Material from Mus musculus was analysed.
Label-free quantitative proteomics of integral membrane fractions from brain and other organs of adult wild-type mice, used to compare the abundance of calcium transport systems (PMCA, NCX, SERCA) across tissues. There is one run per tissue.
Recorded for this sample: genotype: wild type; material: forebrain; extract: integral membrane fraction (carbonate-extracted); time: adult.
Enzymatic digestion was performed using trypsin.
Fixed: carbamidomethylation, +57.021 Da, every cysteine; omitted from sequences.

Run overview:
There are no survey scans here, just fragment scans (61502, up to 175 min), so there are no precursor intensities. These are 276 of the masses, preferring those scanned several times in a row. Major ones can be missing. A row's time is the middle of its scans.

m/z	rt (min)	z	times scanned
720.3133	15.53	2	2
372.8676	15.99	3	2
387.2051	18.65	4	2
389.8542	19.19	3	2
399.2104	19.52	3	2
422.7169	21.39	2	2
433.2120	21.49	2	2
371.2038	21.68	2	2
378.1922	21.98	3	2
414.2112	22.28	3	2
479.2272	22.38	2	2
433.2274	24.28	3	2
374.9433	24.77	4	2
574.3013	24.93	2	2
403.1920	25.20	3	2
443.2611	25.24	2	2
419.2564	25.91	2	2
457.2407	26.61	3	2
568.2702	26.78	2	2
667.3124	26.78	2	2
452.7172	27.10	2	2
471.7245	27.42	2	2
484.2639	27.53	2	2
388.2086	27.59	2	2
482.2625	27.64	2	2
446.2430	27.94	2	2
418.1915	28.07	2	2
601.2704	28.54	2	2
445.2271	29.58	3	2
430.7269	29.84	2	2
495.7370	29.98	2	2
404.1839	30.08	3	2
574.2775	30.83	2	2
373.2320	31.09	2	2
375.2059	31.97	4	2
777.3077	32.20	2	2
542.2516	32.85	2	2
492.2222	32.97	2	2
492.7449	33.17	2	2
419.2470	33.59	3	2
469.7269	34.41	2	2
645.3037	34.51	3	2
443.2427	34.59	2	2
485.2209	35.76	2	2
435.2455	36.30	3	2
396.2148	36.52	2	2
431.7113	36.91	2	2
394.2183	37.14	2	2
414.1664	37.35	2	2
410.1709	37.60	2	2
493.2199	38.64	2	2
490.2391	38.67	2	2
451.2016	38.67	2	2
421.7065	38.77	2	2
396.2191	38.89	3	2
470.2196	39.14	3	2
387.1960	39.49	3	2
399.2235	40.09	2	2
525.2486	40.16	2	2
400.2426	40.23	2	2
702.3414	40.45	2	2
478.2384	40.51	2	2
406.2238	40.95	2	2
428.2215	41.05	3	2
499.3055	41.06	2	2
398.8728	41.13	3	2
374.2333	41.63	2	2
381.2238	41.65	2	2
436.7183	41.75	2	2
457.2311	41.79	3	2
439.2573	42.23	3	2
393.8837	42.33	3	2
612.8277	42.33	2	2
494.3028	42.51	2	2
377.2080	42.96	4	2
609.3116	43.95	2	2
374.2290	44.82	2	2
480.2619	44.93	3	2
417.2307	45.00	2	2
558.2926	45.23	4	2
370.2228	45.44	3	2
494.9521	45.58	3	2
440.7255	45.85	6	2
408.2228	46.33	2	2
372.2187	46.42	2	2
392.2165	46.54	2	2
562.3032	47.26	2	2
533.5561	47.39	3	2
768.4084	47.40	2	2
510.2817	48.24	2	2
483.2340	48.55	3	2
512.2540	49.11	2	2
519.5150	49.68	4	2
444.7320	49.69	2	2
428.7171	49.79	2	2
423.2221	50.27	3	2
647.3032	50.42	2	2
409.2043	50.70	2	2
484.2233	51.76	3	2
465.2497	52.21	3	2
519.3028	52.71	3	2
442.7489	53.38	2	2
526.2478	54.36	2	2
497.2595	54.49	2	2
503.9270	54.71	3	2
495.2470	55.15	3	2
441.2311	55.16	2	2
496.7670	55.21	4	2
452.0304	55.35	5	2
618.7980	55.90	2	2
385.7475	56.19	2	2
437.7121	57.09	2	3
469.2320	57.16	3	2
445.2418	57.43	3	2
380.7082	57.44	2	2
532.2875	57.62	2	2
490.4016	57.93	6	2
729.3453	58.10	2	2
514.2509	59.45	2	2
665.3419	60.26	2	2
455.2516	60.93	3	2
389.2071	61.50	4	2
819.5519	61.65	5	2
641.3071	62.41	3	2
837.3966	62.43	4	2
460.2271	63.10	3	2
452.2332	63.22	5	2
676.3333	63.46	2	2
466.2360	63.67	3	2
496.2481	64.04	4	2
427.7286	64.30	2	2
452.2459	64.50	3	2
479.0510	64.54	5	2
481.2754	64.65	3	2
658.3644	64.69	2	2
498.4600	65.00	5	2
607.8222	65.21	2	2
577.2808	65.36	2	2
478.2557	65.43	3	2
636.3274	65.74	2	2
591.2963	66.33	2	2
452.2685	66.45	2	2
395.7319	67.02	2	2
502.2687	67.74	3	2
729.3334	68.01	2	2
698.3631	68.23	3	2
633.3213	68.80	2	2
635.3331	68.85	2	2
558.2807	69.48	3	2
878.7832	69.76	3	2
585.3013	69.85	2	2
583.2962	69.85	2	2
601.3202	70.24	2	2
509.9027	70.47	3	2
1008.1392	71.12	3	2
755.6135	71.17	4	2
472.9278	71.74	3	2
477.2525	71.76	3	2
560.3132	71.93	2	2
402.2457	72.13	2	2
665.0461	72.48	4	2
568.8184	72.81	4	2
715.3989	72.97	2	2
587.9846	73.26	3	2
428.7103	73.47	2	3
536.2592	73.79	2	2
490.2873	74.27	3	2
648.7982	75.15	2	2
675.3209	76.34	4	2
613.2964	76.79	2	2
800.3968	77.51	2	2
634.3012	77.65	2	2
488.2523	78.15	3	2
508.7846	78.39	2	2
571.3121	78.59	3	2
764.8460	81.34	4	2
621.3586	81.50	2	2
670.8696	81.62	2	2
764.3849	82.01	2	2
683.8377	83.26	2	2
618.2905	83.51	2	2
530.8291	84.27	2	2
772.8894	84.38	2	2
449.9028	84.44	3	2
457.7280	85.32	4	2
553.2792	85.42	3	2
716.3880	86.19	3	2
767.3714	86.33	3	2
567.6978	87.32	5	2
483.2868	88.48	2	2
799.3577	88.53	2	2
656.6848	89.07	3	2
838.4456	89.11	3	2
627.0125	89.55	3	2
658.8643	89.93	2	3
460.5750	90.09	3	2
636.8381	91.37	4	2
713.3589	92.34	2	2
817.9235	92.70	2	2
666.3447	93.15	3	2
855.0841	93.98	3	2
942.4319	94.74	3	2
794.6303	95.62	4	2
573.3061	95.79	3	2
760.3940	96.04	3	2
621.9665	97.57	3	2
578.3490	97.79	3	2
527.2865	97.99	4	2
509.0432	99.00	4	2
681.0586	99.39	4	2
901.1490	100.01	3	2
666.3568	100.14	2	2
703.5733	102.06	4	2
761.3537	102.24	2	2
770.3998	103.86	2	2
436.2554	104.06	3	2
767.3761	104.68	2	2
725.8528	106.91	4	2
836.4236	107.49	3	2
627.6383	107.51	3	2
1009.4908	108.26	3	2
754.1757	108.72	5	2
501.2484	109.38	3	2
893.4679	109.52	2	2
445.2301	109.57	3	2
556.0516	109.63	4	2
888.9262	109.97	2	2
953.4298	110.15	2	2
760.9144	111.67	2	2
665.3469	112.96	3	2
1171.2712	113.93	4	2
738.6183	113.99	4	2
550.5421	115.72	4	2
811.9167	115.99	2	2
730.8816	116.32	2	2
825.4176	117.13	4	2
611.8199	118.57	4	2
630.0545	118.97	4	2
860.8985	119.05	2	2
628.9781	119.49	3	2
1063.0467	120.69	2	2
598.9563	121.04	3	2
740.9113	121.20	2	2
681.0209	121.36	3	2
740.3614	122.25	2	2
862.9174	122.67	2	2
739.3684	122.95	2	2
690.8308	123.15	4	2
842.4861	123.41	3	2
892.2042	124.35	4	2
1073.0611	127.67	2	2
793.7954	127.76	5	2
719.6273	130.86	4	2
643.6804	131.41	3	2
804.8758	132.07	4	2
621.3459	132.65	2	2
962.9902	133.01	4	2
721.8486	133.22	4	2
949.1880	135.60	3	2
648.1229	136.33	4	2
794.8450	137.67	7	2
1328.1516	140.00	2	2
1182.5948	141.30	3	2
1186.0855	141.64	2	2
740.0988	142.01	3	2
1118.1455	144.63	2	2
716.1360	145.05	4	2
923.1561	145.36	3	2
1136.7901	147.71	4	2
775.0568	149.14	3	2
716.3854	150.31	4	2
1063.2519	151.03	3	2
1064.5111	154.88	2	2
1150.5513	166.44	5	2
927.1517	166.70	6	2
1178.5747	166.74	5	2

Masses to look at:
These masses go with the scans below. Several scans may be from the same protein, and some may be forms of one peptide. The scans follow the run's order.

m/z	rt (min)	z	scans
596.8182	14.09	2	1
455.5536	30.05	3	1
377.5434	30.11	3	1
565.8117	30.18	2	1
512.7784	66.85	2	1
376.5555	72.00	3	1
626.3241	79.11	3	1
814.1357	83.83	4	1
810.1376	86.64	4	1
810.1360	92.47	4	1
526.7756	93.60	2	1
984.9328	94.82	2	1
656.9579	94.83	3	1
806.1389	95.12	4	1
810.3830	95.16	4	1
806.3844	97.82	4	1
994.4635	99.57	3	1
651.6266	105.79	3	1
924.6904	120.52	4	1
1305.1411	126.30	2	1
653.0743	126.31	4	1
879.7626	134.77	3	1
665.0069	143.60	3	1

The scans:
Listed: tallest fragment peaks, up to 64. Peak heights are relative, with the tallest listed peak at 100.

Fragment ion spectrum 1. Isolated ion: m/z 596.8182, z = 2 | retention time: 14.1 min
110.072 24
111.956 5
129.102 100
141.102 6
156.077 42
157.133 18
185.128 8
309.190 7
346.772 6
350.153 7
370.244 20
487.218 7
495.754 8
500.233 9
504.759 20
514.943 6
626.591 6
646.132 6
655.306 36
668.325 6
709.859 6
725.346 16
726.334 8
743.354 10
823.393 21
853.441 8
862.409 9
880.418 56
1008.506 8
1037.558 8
Fragment assignments: y1 +H (156.077), y3 +GH (350.153), y4 +H (487.218), y6 +PA (655.306), y7 +A (726.334), y8 +P (823.393), y9 +G (880.418), y10 +K (1008.506), y10^2+ (504.759), b2 +AL (185.128), b4 +KG (370.244), b11 (1037.558), b7-H2O^2+ (309.190), a2 (157.133), int(PAHGH) (500.233), imm(H) (110.072)
ID: ALKGPAPAHGHH
Chance of being right: 0.99
From: ATP synthase F(0) complex subunit j, mitochondrial (Atp5mj, P56379)

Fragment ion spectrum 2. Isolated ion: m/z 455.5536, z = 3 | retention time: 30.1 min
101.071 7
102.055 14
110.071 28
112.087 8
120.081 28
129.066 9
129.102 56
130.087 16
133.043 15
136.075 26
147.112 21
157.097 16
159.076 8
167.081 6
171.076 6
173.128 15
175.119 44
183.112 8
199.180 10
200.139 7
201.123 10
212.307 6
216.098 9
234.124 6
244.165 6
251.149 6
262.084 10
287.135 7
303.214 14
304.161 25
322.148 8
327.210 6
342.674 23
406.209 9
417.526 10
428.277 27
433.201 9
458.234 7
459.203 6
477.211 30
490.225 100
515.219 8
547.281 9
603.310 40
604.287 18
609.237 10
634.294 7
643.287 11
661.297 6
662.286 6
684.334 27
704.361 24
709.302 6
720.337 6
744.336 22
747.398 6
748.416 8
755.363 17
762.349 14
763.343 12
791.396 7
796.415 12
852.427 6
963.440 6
Fragment assignments: y1 +R (175.119), y2 +E (304.161), y3 +E (433.201), y4 +G (490.225), y5 +L (603.310), y6 +T (704.361), y7 +S (791.396), b4 (477.211), b6 +PS (661.297), b7 +T (762.349), y2-NH3 (287.135), b4-H2O (459.203), b6-H2O (643.287), b6-H2O^2+ (322.148), b7-H2O (744.336), imm(E) (102.055), imm(R-NH3) (112.087), imm(C(cam)) (133.043)
ID: KSTCPSTLGEER
Chance of being right: 0.99
From: Probable thioesterase PNKD (Pnkd, Q69ZP3)

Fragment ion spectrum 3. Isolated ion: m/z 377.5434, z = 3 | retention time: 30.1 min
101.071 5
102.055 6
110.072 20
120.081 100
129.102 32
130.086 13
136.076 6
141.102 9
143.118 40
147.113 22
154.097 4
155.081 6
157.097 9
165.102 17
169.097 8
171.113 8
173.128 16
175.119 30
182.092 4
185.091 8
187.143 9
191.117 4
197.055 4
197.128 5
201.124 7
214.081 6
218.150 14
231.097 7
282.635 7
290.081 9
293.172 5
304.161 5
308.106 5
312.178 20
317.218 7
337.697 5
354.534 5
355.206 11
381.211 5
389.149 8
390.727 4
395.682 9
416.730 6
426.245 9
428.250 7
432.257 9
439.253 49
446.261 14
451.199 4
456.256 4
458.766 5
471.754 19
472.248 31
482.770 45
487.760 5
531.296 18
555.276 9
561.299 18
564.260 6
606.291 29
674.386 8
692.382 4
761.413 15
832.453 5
Fragment assignments: y1 +R (175.119), y2 +E (304.161), y3 +K (432.257), y4 +E (561.299), y5 +I (674.386), y5^2+ (337.697), y6 +S (761.413), y6^2+ (381.211), y7 +A (832.453), y7^2+ (416.730), b2 +AV (171.113), y8-H2O^2+ (471.754), y8-NH3^2+ (472.248), a2 (143.118), imm(Q) (101.071), imm(E) (102.055)
ID: AVQASIEKER
Chance of being right: 0.99
From: Probable thioesterase PNKD (Pnkd, Q69ZP3)

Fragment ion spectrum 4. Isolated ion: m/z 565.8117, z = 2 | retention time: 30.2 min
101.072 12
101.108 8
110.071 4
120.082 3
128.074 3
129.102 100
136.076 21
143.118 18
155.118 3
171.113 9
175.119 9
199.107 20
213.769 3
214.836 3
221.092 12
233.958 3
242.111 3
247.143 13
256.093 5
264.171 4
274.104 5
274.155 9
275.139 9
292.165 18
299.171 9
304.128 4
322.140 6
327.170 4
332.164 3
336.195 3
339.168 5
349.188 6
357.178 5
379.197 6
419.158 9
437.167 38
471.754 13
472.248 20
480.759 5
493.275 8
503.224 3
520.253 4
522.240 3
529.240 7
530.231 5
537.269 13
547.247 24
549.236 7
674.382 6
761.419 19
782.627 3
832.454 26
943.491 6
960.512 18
The same neutral mass as scan 3, in a different charge state and at about the same time. Recurring here: scan 3's b2, y1, y5, y6 and y7.
Fragment assignments: y1 +R (175.119), y5 (674.382), y6 +S (761.419), y7 +A (832.454), y8 +Q (960.512), y8^2+ (480.759), b2 +AV (171.113), b3 +Q (299.171), y8-NH3 (943.491), y8-H2O^2+ (471.754), y8-NH3^2+ (472.248), a2 (143.118), imm(Q) (101.072), imm(K) (101.108)
ID: AVQASIEKER
Chance of being right: 0.99
From: Probable thioesterase PNKD (Pnkd, Q69ZP3)

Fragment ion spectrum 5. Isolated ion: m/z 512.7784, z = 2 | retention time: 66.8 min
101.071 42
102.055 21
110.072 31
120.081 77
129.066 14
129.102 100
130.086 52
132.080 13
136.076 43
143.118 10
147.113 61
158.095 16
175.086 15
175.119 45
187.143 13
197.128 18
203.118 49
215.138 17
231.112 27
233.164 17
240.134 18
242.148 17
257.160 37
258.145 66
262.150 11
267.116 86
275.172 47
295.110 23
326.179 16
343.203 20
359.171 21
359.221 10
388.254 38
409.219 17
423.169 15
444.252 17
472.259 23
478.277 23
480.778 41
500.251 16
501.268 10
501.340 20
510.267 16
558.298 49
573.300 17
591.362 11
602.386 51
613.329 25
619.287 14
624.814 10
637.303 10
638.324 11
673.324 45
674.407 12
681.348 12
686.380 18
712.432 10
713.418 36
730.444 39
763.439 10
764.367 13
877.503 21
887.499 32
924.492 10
Fragment assignments: y1 +K (147.113), y2 +Q (275.172), y3 +I (388.254), y4 +L (501.340), y5 +T (602.386), y6 +Q (730.444), y7 +F (877.503), b2 +M(+15.99)F (295.110), b3 +Q (423.169), b5 +TL (637.303), y1-H2O (129.102), y1-NH3 (130.086), y2-H2O (257.160), y2-NH3 (258.145), y6-H2O (712.432), y6-NH3 (713.418), b2-CH4SO (231.112), b3-CH4SO (359.171), b5-CH4SO (573.300), b5-H2O (619.287), a2 (267.116), precursor-CH4SO^2+ (480.778), imm(Q) (101.071), imm(F) (120.081)
ID: M(+15.99)FQTLIQK
Chance of being right: 0.99
From: ATP synthase F(0) complex subunit j, mitochondrial (Atp5mj, P56379)

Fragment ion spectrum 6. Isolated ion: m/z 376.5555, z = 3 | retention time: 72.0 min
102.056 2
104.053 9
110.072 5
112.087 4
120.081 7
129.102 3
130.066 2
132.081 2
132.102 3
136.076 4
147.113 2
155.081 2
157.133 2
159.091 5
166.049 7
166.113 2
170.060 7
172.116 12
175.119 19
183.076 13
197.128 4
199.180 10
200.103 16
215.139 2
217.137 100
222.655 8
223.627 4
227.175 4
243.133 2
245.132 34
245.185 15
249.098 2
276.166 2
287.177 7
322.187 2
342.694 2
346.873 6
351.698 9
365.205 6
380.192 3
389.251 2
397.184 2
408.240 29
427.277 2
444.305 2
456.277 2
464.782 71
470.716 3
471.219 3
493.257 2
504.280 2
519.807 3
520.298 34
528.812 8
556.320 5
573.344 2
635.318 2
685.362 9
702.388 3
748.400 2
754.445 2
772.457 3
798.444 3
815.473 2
Fragment assignments: y1 +R (175.119), y2^2+ +R (166.113), y3 +L (444.305), y3^2+ (222.655), y4 +E (573.344), y4^2+ (287.177), y5 +E (702.388), y5^2+ (351.698), y6 +L (815.473), y6^2+ (408.240), y7^2+ +L (464.782), y8^2+ +Q (528.812), b2 +AQ (200.103), y3-NH3 (427.277), y4-NH3 (556.320), y5-NH3 (685.362), y5-H2O^2+ (342.694), y6-NH3 (798.444), y8-H2O^2+ (519.807), y8-NH3^2+ (520.298), b2-NH3 (183.076), int(LL-CO) (199.180), int(LE-CO) (215.139), int(LL) (227.175), int(LE) (243.133), imm(E) (102.056), imm(R-NH3) (112.087)
ID: AQLLEELRR
Chance of being right: 0.99
From: Probable thioesterase PNKD (Pnkd, Q69ZP3)

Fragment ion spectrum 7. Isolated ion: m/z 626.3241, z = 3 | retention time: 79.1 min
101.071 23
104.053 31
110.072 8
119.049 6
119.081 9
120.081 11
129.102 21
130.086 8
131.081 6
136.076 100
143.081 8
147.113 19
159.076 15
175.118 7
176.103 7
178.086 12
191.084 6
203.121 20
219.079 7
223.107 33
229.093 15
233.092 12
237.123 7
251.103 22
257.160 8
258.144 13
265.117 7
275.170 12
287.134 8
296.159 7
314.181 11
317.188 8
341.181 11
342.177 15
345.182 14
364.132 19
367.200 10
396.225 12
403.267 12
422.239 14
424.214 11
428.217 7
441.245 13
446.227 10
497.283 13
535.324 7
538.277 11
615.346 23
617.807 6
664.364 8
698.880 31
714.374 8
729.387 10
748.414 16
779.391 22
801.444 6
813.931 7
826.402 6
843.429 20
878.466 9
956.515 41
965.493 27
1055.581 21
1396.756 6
Fragment assignments: y1 +K (147.113), y2 +Q (275.170), y3 +K (403.267), y5 +PD (615.346), y6 +N (729.387), y7 +N (843.429), y8 +I (956.515), y9 +V (1055.581), y13 (1396.756), y13^2+ (698.880), y14^2+ +V (748.414), y15^2+ +M (813.931), b2 +YS (251.103), y1-H2O (129.102), y1-NH3 (130.086), y2-H2O (257.160), y2-NH3 (258.144), y7-NH3 (826.402), b2-H2O (233.092), b3-H2O (364.132), a2 (223.107), int(SM-CO) (191.084), int(SM) (219.079), int(NN) (229.093), int(PDK) (341.181), int(INN) (342.177), int(VINN) (441.245), imm(Q) (101.071), imm(M) (104.053), imm(Y) (136.076)
ID: YSMVGGNLVINNPDKQK
Chance of being right: 0.99
From: Contactin-1 (Cntn1, P12960)

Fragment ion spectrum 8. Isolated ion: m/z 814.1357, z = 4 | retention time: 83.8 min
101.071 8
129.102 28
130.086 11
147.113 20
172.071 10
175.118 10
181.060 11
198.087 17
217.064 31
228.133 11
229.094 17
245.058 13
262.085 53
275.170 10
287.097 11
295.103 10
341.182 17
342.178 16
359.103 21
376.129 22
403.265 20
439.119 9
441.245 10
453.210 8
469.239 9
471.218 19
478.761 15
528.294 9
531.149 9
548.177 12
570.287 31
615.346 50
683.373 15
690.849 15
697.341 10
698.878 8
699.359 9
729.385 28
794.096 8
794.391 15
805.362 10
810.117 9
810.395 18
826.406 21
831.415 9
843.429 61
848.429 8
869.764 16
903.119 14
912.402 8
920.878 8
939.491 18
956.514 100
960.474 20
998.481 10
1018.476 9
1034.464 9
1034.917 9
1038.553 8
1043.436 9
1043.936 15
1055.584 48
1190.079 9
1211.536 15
Compared with scan 7, the neutral mass is about 1376.56 Da heavier. The peaks in common include that scan's y2, y3, y5, y6, y7, y8, y9 and y13^2+.
Fragment assignments: y1 +K (147.113), y2 +Q (275.170), y3 +K (403.265), y5 +PD (615.346), y6 +N (729.385), y7 +N (843.429), y8 +I (956.514), y8^2+ (478.761), y9 +V (1055.584), y9^2+ (528.294), y13^2+ (698.878), y21^2+ (1190.079), y22^3+ +L (831.415), y23^3+ +D (869.764), b2 +M(+15.99)N (262.085), b3 +N (376.129), b5 +GD (548.177), b19^2+ (1043.436), y1-H2O (129.102), y1-NH3 (130.086), y7-NH3 (826.406), y8-NH3 (939.491), y9-NH3 (1038.553), b2-CH4SO (198.087), b2-NH3 (245.058), b3-NH3 (359.103), b5-NH3 (531.149), b9-CH4SO (912.402), b16-NH3^2+ (920.878), b19-NH3^2+ (1034.917), int(NG) (172.071), int(NL) (228.133), int(NN) (229.094), int(NGD) (287.097), int(PDK) (341.182), int(INN) (342.178), int(VINN) (441.245), int(PDKQ) (469.239), imm(Q) (101.071), b19^2+ M+1 (1043.936)
ID: M(+15.99)NNGDVDLTNDRYSM(+15.99)VGGNLVINNPDKQK
Chance of being right: 0.99
From: Contactin-1 (Cntn1, P12960)

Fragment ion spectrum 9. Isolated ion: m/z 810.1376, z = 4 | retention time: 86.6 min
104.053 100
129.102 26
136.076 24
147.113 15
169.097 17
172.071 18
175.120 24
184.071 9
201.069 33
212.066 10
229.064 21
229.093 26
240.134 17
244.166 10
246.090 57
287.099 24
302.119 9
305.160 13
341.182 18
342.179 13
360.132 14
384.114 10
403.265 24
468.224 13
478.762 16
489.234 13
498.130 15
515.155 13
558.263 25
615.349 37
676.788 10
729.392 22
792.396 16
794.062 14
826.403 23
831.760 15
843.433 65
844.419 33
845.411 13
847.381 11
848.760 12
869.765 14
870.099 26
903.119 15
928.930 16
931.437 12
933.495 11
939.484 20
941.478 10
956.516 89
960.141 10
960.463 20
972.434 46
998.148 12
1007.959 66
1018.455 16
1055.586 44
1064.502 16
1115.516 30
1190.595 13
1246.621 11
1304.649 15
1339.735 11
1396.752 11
Compared with scan 8, the neutral mass is about 15.99 Da lighter. Shared peaks include that scan's y3, y5, y6, y7, y8, y8^2+, y9 and y23^3+. Shifted by that mass: that scan's b2 to 246.090, b3 to 360.132.
Fragment assignments: y1 +K (147.113), y3 +KQ (403.265), y5 +PD (615.349), y6 +N (729.392), y7 +N (843.433), y8 +I (956.516), y8^2+ (478.762), y9 +V (1055.586), y12 +GNL (1339.735), y13 +G (1396.752), y22^2+ (1246.621), y23^3+ +D (869.765), y26^3+ +GDV (960.141), y27^3+ +N (998.148), b2 +MN (246.090), b3 +N (360.132), y1-H2O (129.102), y7-NH3 (826.403), y8-NH3 (939.484), b2-NH3 (229.064), b5-NH3 (515.155), int(NG) (172.071), int(NN) (229.093), int(NGD) (287.099), int(PDK) (341.182), int(INN) (342.179), imm(M) (104.053), imm(Y) (136.076), y23^3+ M+1 (870.099)
ID: MNNGDVDLTNDRYSM(+15.99)VGGNLVINNPDKQK
Chance of being right: 0.90
From: Contactin-1 (Cntn1, P12960)

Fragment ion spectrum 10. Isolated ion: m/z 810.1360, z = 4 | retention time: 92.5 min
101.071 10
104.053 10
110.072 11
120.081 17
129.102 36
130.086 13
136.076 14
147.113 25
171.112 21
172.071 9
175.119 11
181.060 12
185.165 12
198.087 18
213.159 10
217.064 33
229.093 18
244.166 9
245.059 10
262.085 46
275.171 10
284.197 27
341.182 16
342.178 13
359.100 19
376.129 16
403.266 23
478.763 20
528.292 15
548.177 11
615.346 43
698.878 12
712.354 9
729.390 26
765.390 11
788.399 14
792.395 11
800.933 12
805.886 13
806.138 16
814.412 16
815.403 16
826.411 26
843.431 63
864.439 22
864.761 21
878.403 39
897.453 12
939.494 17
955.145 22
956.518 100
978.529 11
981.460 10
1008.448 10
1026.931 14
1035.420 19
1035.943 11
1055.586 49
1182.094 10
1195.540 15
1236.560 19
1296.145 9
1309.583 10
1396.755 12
The same precursor as scan 9, but 6 min later. A modification may sit on another residue here, which would move the fragments between the two sites. The peaks in common include that scan's y3, y5, y6, y7, y8, y8^2+, y9 and y13.
Fragment assignments: y1 +K (147.113), y2 +Q (275.171), y3 +K (403.266), y5 +PD (615.346), y6 +N (729.390), y7 +N (843.431), y8 +I (956.518), y8^2+ (478.763), y9 +V (1055.586), y9^2+ (528.292), y13 (1396.755), y13^2+ (698.878), y21^2+ (1182.094), y21^3+ (788.399), y23^2+ +DL (1296.145), y23^3+ (864.439), y24^3+ +V (897.453), b2 +M(+15.99)N (262.085), b3 +N (376.129), b5 +GD (548.177), y1-H2O (129.102), y1-NH3 (130.086), y7-NH3 (826.411), y8-NH3 (939.494), b2-CH4SO (198.087), b2-NH3 (245.059), b3-NH3 (359.100), b19-NH3^2+ (1026.931), precursor-NH3^4+ (805.886), int(NG) (172.071), int(LV-CO) (185.165), int(LV) (213.159), int(NN) (229.093), int(PDK) (341.182), int(INN) (342.178), imm(Q) (101.071), imm(M) (104.053), imm(Y) (136.076), precursor-NH3^4+ M+1 (806.138)
ID: M(+15.99)NNGDVDLTNDRYSMVGGNLVINNPDKQK
Chance of being right: 0.99
From: Contactin-1 (Cntn1, P12960)

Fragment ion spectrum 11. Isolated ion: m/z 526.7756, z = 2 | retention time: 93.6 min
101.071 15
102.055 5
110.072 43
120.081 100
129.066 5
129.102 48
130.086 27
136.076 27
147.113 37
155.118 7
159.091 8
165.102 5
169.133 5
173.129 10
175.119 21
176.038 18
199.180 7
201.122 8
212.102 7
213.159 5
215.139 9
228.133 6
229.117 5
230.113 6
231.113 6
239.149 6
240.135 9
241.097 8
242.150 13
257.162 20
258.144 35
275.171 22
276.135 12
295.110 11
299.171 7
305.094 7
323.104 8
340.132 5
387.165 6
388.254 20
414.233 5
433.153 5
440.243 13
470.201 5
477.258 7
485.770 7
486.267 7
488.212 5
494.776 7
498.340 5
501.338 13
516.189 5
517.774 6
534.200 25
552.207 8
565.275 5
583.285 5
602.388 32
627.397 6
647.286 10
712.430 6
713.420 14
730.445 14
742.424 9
Relative to scan 5, this peptide measures about 27.99 Da heavier. Recurring here: that scan's y1, y2, y3, y4, y5 and y6. Shifted by that mass: that scan's b2 to 323.104.
Fragment assignments: y1 +K (147.113), y2 +Q (275.171), y3 +I (388.254), y4 +L (501.338), y5 +T (602.388), y6 +Q (730.445), b1 +(+27.99)-M(+15.99) (176.038), b2 +F (323.104), b4 +QT (552.207), y1-H2O (129.102), y1-NH3 (130.086), y2-H2O (257.162), y2-NH3 (258.144), y6-H2O (712.430), y6-NH3 (713.420), b2-H2O (305.094), b3-CH4SO (387.165), b3-H2O (433.153), b4-CH4SO (488.212), b4-H2O (534.200), b5-H2O (647.286), a2 (295.110), precursor-CH4SO^2+ (494.776), precursor-H2O^2+ (517.774), int(QT-H2O) (212.102), int(TL) (215.139), int(QT) (230.113), int(IQ) (242.150), int(FQ) (276.135), imm(Q) (101.071), imm(F) (120.081)
ID: (+27.99)-M(+15.99)FQTLIQK
Chance of being right: 0.90
From: ATP synthase F(0) complex subunit j, mitochondrial (Atp5mj, P56379)

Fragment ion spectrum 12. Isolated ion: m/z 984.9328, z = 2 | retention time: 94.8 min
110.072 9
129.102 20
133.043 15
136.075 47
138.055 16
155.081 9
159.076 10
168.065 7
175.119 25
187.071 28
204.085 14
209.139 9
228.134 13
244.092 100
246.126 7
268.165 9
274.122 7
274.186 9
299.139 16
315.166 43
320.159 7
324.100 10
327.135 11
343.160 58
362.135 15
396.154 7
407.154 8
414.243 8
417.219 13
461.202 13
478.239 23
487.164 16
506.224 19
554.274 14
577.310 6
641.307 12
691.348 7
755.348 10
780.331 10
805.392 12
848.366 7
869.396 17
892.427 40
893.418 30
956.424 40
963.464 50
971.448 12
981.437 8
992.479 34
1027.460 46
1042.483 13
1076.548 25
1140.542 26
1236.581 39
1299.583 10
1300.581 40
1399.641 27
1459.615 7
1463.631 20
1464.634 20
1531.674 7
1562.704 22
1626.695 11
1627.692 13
Fragment assignments: y1 +R (175.119), y2 +V (274.186), y4 +GM(+15.99) (478.239), y5 +Y (641.307), y6 +N (755.348), y7 +N (869.396), y8 +S (956.424), y9 +A (1027.460), y10 +L (1140.542), y11 +C (1300.581), y12 +Y (1463.631), y13 +Y (1626.695), b2 +DA (187.071), b3 +G (244.092), b4 +V (343.160), b5 +Y (506.224), y4-CH4SO (414.243), y5-CH4SO (577.310), y6-CH4SO (691.348), y7-CH4SO (805.392), y8-CH4SO (892.427), y9-CH4SO (963.464), y10-CH4SO (1076.548), y11-CH4SO (1236.581), y12-CH4SO (1399.641), y13-CH4SO (1562.704), a2 (159.076), a4 (315.166), int(AGV) (228.134), int(CL-CO) (246.126), int(CL) (274.122), int(YY-CO) (299.139), int(GVY) (320.159), int(YC) (324.100), int(YY) (327.135), int(YYC) (487.164), imm(C(cam)) (133.043), imm(Y) (136.075), y12 M+1 (1464.634), y13 M+1 (1627.692)
ID: DAGVYYCLASNNYGM(+15.99)VR
Chance of being right: 0.99
From: Contactin-1 (Cntn1, P12960)

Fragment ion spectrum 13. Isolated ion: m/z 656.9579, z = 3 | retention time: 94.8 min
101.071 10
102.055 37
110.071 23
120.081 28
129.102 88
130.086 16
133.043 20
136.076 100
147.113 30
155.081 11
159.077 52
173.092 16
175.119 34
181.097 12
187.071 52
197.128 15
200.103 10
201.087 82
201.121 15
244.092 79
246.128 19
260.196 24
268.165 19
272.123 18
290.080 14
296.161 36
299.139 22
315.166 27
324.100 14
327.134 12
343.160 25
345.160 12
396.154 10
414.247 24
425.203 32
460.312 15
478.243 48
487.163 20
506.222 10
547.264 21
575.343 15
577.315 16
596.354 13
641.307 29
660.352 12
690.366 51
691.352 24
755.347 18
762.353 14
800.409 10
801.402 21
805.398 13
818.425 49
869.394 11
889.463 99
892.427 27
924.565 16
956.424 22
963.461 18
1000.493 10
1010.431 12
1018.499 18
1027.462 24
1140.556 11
The same neutral mass as scan 12, at another charge and at about the same time. The peaks in common include scan 12's b5, y1, y4, y5, y6, y7, y8 and y9.
Fragment assignments: y1 +R (175.119), y4 +GM(+15.99)V (478.243), y5 +Y (641.307), y6 +N (755.347), y7 +N (869.394), y8 +S (956.424), y9 +A (1027.462), b2 +DA (187.071), b3 +G (244.092), b4 +V (343.160), b5 +Y (506.222), y4-CH4SO (414.247), y6-CH4SO (691.352), y7-CH4SO (805.398), y8-CH4SO (892.427), y9-CH4SO (963.461), y9-NH3 (1010.431), a2 (159.077), a4 (315.166), int(CLA) (345.160), int(YYC) (487.163), imm(C(cam)) (133.043), imm(Y) (136.076)
ID: DAGVYYCLASNNYGM(+15.99)VR
Chance of being right: 0.99
From: Contactin-1 (Cntn1, P12960)

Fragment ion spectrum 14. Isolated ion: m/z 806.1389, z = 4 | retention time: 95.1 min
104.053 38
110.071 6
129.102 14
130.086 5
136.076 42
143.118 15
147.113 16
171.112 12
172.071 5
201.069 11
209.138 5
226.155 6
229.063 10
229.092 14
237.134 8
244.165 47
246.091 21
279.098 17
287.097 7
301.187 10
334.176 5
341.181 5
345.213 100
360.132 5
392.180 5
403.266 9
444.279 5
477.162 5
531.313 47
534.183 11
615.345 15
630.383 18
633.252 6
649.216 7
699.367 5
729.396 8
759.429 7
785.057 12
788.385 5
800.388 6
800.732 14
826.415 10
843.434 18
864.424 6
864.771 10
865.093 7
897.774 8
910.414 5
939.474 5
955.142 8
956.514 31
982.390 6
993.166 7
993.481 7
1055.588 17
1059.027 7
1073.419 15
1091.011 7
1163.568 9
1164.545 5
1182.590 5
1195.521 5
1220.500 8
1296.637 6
Against scan 10, this peptide measures about 15.99 Da lighter. The peaks in common include that scan's y3, y5, y6, y7, y8, y9, y21^3+ and y23^3+. Moved by the same mass: that scan's b2 to 246.091, b3 to 360.132.
Fragment assignments: y1 +K (147.113), y3 +KQ (403.266), y5 +PD (615.345), y6 +N (729.396), y7 +N (843.434), y8 +I (956.514), y9 +V (1055.588), y21^3+ (788.385), y23^3+ +DL (864.424), b2 +MN (246.091), b3 +N (360.132), y1-H2O (129.102), y1-NH3 (130.086), y7-NH3 (826.415), y8-NH3 (939.474), b2-NH3 (229.063), int(GGN) (229.092), int(NGD) (287.097), int(PDK) (341.181), imm(M) (104.053), imm(Y) (136.076)
ID: MNNGDVDLTNDRYSMVGGNLVINNPDKQK
Chance of being right: 0.90
From: Contactin-1 (Cntn1, P12960)

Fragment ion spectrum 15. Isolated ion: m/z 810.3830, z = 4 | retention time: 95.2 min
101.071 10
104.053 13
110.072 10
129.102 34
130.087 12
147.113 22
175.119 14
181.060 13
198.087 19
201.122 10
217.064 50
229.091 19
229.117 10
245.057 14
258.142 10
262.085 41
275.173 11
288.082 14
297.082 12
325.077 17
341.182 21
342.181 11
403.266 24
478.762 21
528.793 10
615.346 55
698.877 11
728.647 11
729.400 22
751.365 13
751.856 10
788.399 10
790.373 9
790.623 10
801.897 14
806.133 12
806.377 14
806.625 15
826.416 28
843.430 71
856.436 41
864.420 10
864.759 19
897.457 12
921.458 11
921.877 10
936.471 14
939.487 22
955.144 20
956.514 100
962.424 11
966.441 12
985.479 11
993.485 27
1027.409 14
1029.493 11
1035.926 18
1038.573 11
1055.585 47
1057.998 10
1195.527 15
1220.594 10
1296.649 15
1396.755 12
Fragment assignments: y1 +K (147.113), y2 +Q (275.173), y3 +K (403.266), y5 +PD (615.346), y7 +NN (843.430), y8 +I (956.514), y8^2+ (478.762), y9 +V (1055.585), y13 (1396.755), y13^2+ (698.877), y21^3+ (788.399), y24^3+ +VDL (897.457), b2 +M(+15.99)N (262.085), b16^2+ (921.877), b19^2+ +GGN (1035.926), y1-H2O (129.102), y1-NH3 (130.087), y2-NH3 (258.142), y8-NH3 (939.487), b2-CH4SO (198.087), b2-NH3 (245.057), b19-NH3^2+ (1027.409), precursor-NH3^4+ (806.133), int(DL-CO) (201.122), int(NN) (229.091), int(DL) (229.117), int(N(+0.98)GD) (288.082), int(PDK) (341.182), imm(Q) (101.071), imm(M) (104.053)
ID: M(+15.99)NN(+0.98)GDVDLTNDRYSMVGGNLVINNPDKQK
Chance of being right: 0.45
Not ruled out: M(+15.99)NNGDVDLTN(+0.98)DRYSMVGGNLVINNPDKQK [0.30]
Too few site-determining ions to place the modification firmly.
From: Contactin-1 (Cntn1, P12960), if the peptide is right

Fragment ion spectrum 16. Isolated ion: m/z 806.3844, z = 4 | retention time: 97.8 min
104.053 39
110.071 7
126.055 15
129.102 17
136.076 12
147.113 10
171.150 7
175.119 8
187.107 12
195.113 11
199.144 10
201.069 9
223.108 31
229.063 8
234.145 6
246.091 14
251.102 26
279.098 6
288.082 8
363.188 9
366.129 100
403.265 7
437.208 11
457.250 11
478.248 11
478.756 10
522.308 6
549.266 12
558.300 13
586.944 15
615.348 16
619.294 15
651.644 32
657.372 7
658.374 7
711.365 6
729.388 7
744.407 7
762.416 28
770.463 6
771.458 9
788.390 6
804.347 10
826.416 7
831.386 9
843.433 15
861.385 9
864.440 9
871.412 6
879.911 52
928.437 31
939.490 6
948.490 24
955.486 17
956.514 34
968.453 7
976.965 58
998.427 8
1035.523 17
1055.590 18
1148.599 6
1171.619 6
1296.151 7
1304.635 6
Against scan 14, this peptide measures about 0.98 Da heavier. Recurring here: scan 14's y3, y5, y6, y7, y8, y9, y21^3+ and y23^3+.
Fragment assignments: y1 +K (147.113), y3 +KQ (403.265), y5 +PD (615.348), y6 +N (729.388), y7 +N (843.433), y8 +I (956.514), y8^2+ (478.756), y9 +V (1055.590), y21^3+ (788.390), y23^2+ +DL (1296.151), y23^3+ (864.440), b2 +MN (246.091), y1-H2O (129.102), y6-H2O (711.365), y7-NH3 (826.416), y8-NH3 (939.490), b2-NH3 (229.063), int(N(+0.98)GD) (288.082), imm(M) (104.053), imm(Y) (136.076)
ID: MNN(+0.98)GDVDLTNDRYSMVGGNLVINNPDKQK
Chance of being right: 0.80
From: Contactin-1 (Cntn1, P12960), if the peptide is right

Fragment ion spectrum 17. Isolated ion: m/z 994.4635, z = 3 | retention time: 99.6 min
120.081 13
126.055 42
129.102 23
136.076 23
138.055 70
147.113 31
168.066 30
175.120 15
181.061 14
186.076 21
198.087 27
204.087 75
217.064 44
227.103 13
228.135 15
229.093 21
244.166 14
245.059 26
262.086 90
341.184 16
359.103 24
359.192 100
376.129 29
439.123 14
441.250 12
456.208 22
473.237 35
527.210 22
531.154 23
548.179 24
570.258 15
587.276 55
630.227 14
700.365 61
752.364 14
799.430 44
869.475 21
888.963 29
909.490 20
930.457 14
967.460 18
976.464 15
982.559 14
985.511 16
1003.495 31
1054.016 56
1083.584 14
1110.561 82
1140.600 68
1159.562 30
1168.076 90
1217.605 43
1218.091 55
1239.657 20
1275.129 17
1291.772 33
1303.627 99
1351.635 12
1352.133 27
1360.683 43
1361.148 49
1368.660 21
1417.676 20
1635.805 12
Compared with scan 10, this peptide measures about 256.15 Da lighter. The peaks in common include scan 10's b2, b3, b5 and y1. Shifted by that mass: that scan's y5 to 359.192 (y3 here), y6 to 473.237 (y4 here), y7 to 587.276 (y5 here), y8 to 700.365 (y6 here), y9 to 799.430 (y7 here).
Fragment assignments: y1 +K (147.113), y3 +PD (359.192), y4 +N (473.237), y5 +N (587.276), y6 +I (700.365), y7 +V (799.430), y10 +GNL (1083.584), y11 +G (1140.600), y12 +V (1239.657), y16^2+ (888.963), y18^2+ +ND (1003.495), y19^2+ +T (1054.016), y20^2+ +L (1110.561), y21^2+ +D (1168.076), y22^2+ +V (1217.605), y23^2+ +D (1275.129), y24^2+ +G (1303.627), y26^2+ +NN (1417.676), b2 +M(+15.99)N (262.086), b3 +N (376.129), b5 +GD (548.179), y1-H2O (129.102), y3-H2O (341.184), y4-NH3 (456.208), y5-NH3 (570.258), y21-NH3^2+ (1159.562), b2-CH4SO (198.087), b2-NH3 (245.059), b3-NH3 (359.103), b5-NH3 (531.154), b6-NH3 (630.227), b25-H2O^2+ (1351.635), b25-NH3^2+ (1352.133), int(NL) (228.135), int(NN) (229.093), int(VINN) (441.250), imm(Y) (136.076)
ID: M(+15.99)NNGDVDLTNDRYSMVGGNLVINNPDK
Chance of being right: 0.99
From: Contactin-1 (Cntn1, P12960)

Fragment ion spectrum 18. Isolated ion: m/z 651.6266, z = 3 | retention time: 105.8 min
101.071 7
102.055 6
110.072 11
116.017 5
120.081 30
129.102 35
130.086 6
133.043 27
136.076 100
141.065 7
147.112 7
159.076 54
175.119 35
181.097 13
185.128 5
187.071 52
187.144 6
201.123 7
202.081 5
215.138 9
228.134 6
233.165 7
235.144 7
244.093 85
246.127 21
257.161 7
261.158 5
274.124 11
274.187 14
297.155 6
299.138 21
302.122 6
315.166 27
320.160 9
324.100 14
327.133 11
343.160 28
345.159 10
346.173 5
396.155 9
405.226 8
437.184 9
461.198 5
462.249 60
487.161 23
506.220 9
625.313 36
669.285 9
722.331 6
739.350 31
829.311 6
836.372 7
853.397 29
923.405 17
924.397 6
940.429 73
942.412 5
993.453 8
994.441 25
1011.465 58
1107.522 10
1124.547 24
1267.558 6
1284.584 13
Relative to scan 12, this peptide measures about 15.99 Da lighter. Shared peaks include that scan's b2, b3, b4, b5, y1 and y2. Moved by the same mass: scan 12's y4 to 462.249, y5 to 625.313, y6 to 739.350, y7 to 853.397, y8 to 940.429.
Fragment assignments: y1 +R (175.119), y2 +V (274.187), y3 +M (405.226), y4 +G (462.249), y5 +Y (625.313), y6 +N (739.350), y7 +N (853.397), y8 +S (940.429), y9 +A (1011.465), y10 +L (1124.547), y11 +C (1284.584), b2 +DA (187.071), b3 +G (244.093), b4 +V (343.160), b5 +Y (506.220), b6 +Y (669.285), b7 +C (829.311), b8 +L (942.412), y2-NH3 (257.161), y6-NH3 (722.331), y7-NH3 (836.372), y8-NH3 (923.405), y9-H2O (993.453), y9-NH3 (994.441), y10-NH3 (1107.522), y11-NH3 (1267.558), b8-H2O (924.397), a2 (159.076), a4 (315.166), int(LA) (185.128), int(SN) (202.081), int(AGV) (228.134), int(CL-CO) (246.127), int(CL) (274.124), int(YY-CO) (299.138), int(GVY) (320.160), int(YC) (324.100), int(YY) (327.133), int(CLA) (345.159), int(YCL) (437.184), int(YYC) (487.161), imm(C(cam)) (133.043), imm(Y) (136.076)
ID: DAGVYYCLASNNYGMVR
Chance of being right: 0.99
From: Contactin-1 (Cntn1, P12960)

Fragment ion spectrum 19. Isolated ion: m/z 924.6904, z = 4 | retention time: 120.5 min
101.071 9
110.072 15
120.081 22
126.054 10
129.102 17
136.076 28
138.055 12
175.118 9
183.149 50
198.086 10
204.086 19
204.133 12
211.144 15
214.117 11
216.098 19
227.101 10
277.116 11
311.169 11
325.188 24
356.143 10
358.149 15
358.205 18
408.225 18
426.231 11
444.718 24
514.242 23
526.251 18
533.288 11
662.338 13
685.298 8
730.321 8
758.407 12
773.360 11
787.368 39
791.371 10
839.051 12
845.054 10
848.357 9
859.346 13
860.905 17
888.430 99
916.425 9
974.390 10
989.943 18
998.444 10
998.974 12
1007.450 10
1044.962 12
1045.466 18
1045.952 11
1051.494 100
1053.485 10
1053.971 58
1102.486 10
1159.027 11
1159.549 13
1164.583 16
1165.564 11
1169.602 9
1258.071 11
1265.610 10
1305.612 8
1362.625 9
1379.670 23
Fragment assignments: y2 +GK (204.133), y5 +SLE (533.288), y6 +E (662.338), y7 +E (791.371), y8 +P (888.430), y8^2+ (444.718), y9 +Y (1051.494), y9^2+ (526.251), y10 +I (1164.583), y11 +T (1265.610), y12 +N (1379.670), b3 +YGH (358.149), b5 +GV (514.242), b7 +SE (730.321), b8 +E (859.346), b9 +D (974.390), b10 +K (1102.486), b15^2+ (787.368), b16^2+ +F (860.905), b18^2+ +EE (989.943), b19^2+ +Q (1053.971), b21^2+ +PI (1159.027), y1-H2O (129.102), y7-H2O (773.360), y12-NH3 (1362.625), y18-NH3^2+ (1053.485), b17-H2O^2+ (916.425), b19-H2O^2+ (1044.962), b19-NH3^2+ (1045.466), b23-NH3^2+ (1258.071), int(PI-CO) (183.149), int(NT-H2O) (198.086), int(PI) (211.144), int(NT) (216.098), int(PE) (227.101), int(FE) (277.116), int(PIN) (325.188), int(PEE) (356.143), int(PINT) (426.231), int(PEESLE) (685.298), imm(Q) (101.071), imm(H) (110.072), imm(F) (120.081), imm(Y) (136.076)
ID: YGHGVSEEDKGFGPIFEEQPINTIYPEESLEGK
Chance of being right: 0.99
From: Contactin-1 (Cntn1, P12960)

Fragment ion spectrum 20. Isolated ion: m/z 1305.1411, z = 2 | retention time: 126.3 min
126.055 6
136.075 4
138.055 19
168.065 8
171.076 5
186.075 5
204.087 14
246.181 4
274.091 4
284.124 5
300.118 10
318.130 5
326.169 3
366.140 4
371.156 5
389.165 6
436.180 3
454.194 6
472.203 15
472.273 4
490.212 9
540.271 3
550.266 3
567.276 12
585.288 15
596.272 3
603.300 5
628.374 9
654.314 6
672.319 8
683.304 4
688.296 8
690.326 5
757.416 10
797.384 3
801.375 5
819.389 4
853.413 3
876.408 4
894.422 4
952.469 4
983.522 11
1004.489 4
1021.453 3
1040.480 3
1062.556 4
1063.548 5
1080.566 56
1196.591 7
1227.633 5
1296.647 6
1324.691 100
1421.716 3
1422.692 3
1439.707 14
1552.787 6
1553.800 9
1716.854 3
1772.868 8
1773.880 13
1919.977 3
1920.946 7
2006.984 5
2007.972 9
Fragment assignments: y2 +VK (246.181), y4 +PE (472.273), y5 +R (628.374), y6 +E (757.416), y8 +PE (983.522), y9 +P (1080.566), y10 +F (1227.633), y11 +P (1324.691), y12 +D (1439.707), y13 +L (1552.787), y15 +GY (1772.868), y16 +F (1919.977), y17 +S (2006.984), b3 +STE (318.130), b4 +A (389.165), b5 +T (490.212), b6 +L (603.300), b7 +S (690.326), b9 +FG (894.422), y9-H2O (1062.556), y9-NH3 (1063.548), y12-H2O (1421.716), y12-NH3 (1422.692), b2-H2O (171.076), b3-H2O (300.118), b4-H2O (371.156), b5-H2O (472.203), b6-H2O (585.288), b7-H2O (672.319), b8-H2O (819.389), b9-H2O (876.408), precursor-NH3^2+ (1296.647), int(LDP) (326.169), imm(Y) (136.075), y13 M+1 (1553.800), y15 M+1 (1773.880), y17 M+1 (2007.972)
ID: STEATLSFGYLDPFPPEERPEVK
Chance of being right: 0.99
From: Contactin-1 (Cntn1, P12960)

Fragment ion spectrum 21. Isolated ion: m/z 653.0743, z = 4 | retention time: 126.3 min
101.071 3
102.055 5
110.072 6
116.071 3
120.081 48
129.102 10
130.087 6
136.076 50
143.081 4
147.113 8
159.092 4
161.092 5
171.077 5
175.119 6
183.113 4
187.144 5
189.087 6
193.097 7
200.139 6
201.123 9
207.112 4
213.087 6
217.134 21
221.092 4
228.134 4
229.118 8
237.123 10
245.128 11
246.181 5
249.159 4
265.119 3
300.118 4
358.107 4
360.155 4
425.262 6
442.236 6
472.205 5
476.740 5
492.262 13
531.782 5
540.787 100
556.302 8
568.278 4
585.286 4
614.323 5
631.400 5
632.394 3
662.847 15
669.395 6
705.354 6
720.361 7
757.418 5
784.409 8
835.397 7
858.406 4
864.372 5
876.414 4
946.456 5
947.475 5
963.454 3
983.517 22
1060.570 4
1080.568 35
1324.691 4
Same neutral mass as scan 20, at another charge and at about the same time. Shared peaks include scan 20's y2, y6, y8, y9 and y11.
Fragment assignments: y1 +K (147.113), y2 +V (246.181), y6 (757.418), y8 +PE (983.517), y8^2+ (492.262), y9 +P (1080.568), y9^2+ (540.787), y10^2+ +F (614.323), y11 +P (1324.691), y11^2+ (662.847), y11^3+ (442.236), y12^2+ +D (720.361), b2 +ST (189.087), y1-H2O (129.102), y1-NH3 (130.087), y9-H2O^2+ (531.782), b2-H2O (171.077), b3-H2O (300.118), b5-H2O (472.205), b6-H2O (585.286), b9-H2O (876.414), a2 (161.092), int(LS-H2O) (183.113), int(GY-CO) (193.097), int(LS) (201.123), int(DP) (213.087), int(PF-CO) (217.134), int(GY) (221.092), int(LD) (229.118), int(PF) (245.128), int(DPF) (360.155), int(PFPPE) (568.278), imm(E) (102.055), imm(F) (120.081), imm(Y) (136.076)
ID: STEATLSFGYLDPFPPEERPEVK
Chance of being right: 0.90
From: Contactin-1 (Cntn1, P12960)

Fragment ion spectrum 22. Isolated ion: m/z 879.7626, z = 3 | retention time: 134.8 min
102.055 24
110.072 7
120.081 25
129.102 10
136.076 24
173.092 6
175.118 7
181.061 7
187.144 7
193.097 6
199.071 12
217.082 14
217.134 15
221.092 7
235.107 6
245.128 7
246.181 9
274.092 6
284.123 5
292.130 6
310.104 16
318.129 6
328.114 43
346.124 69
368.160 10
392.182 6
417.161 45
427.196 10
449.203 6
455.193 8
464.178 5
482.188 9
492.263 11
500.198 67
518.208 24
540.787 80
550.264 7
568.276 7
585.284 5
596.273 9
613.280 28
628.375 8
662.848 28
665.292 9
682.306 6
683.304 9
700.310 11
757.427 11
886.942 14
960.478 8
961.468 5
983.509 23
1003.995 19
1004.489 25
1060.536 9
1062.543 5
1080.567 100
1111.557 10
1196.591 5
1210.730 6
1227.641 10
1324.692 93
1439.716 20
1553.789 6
Against scan 21, the neutral mass is about 28.00 Da heavier. The peaks in common include that scan's y2, y8, y8^2+, y9, y9^2+, y11 and y11^2+. Moved by the same mass: scan 21's b2 to 217.082.
Fragment assignments: y2 +VK (246.181), y5 +RPE (628.375), y8 +PEE (983.509), y8^2+ (492.263), y9 +P (1080.567), y9^2+ (540.787), y10 +F (1227.641), y11 +P (1324.692), y11^2+ (662.848), y12 +D (1439.716), y15^2+ +GYL (886.942), y16^2+ +F (960.478), y17^2+ +S (1003.995), y18^2+ +L (1060.536), b2 +(+27.99)-ST (217.082), b3 +E (346.124), b4 +A (417.161), b5 +T (518.208), y1-H2O (129.102), b2-H2O (199.071), b3-H2O (328.114), b5-H2O (500.198), b6-H2O (613.280), b7-H2O (700.310), a3 (318.129), int(AT) (173.092), int(GY-CO) (193.097), int(PF-CO) (217.134), int(GY) (221.092), int(SF) (235.107), int(PF) (245.128), int(SFG) (292.130), int(FGY) (368.160), int(YLD) (392.182), int(GYLD) (449.203), int(SFGY) (455.193), int(PFPPE) (568.276), imm(E) (102.055), imm(F) (120.081), imm(Y) (136.076), y17^2+ M+1 (1004.489)
ID: (+27.99)-STEATLSFGYLDPFPPEERPEVK
Chance of being right: 0.90
From: Contactin-1 (Cntn1, P12960)

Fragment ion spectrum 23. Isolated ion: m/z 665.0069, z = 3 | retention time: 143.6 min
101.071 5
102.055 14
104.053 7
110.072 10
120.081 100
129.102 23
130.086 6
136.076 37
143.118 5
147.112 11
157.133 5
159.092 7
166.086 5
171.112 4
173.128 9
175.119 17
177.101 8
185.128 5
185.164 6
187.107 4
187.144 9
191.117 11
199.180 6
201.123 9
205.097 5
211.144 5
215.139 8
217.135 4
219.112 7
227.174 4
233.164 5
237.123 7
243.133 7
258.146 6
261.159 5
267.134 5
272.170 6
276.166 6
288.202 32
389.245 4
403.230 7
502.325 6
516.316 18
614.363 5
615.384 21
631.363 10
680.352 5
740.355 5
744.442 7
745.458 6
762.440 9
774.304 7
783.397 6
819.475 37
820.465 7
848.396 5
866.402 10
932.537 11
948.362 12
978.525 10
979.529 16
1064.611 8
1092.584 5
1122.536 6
Fragment assignments: none made
ID: not identified

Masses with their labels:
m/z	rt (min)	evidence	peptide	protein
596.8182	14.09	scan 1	ALKGPAPAHGHH	Atp5mj
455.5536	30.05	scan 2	KSTCPSTLGEER	Pnkd
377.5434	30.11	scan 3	AVQASIEKER	Pnkd
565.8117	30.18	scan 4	AVQASIEKER	Pnkd
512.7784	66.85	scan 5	M(+15.99)FQTLIQK	Atp5mj
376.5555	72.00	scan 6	AQLLEELRR	Pnkd
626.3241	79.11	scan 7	YSMVGGNLVINNPDKQK	Cntn1
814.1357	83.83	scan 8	M(+15.99)NNGDVDLTNDRYSM(+15.99)VGGNLVINNPDKQK	Cntn1
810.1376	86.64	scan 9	MNNGDVDLTNDRYSM(+15.99)VGGNLVINNPDKQK	Cntn1
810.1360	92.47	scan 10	M(+15.99)NNGDVDLTNDRYSMVGGNLVINNPDKQK	Cntn1
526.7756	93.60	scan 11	(+27.99)-M(+15.99)FQTLIQK	Atp5mj
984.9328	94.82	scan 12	DAGVYYCLASNNYGM(+15.99)VR	Cntn1
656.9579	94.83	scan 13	DAGVYYCLASNNYGM(+15.99)VR	Cntn1
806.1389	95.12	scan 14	MNNGDVDLTNDRYSMVGGNLVINNPDKQK	Cntn1
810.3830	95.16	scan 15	M(+15.99)NN(+0.98)GDVDLTNDRYSMVGGNLVINNPDKQK (only a guess)	Cntn1, if the peptide is right
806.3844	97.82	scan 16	MNN(+0.98)GDVDLTNDRYSMVGGNLVINNPDKQK (uncertain)	Cntn1, if the peptide is right
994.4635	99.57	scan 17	M(+15.99)NNGDVDLTNDRYSMVGGNLVINNPDK	Cntn1
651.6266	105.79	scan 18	DAGVYYCLASNNYGMVR	Cntn1
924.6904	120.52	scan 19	YGHGVSEEDKGFGPIFEEQPINTIYPEESLEGK	Cntn1
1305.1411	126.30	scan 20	STEATLSFGYLDPFPPEERPEVK	Cntn1
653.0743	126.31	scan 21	STEATLSFGYLDPFPPEERPEVK	Cntn1
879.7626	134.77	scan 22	(+27.99)-STEATLSFGYLDPFPPEERPEVK	Cntn1
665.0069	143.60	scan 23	unassigned	-

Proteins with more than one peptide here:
- Scans 1, 5 and 11: 2 peptides of ATP synthase F(0) complex subunit j, mitochondrial (Atp5mj, P56379). These scans cover residues 1-8 and 47-58 of its 58 residues.
- Scans 2, 3, 4 and 6: 3 peptides of Probable thioesterase PNKD (Pnkd, Q69ZP3). These scans cover residues 153-162, 326-337 and 369-377 of its 385 residues.
- Scans 7, 8, 9, 10, 12, 13, 14, 17, 18, 19, 20, 21 and 22: 6 peptides of Contactin-1 (Cntn1, P12960). These scans cover residues 28-60 and 79-147 of its 1020 residues. Scans 15 and 16 may belong here too.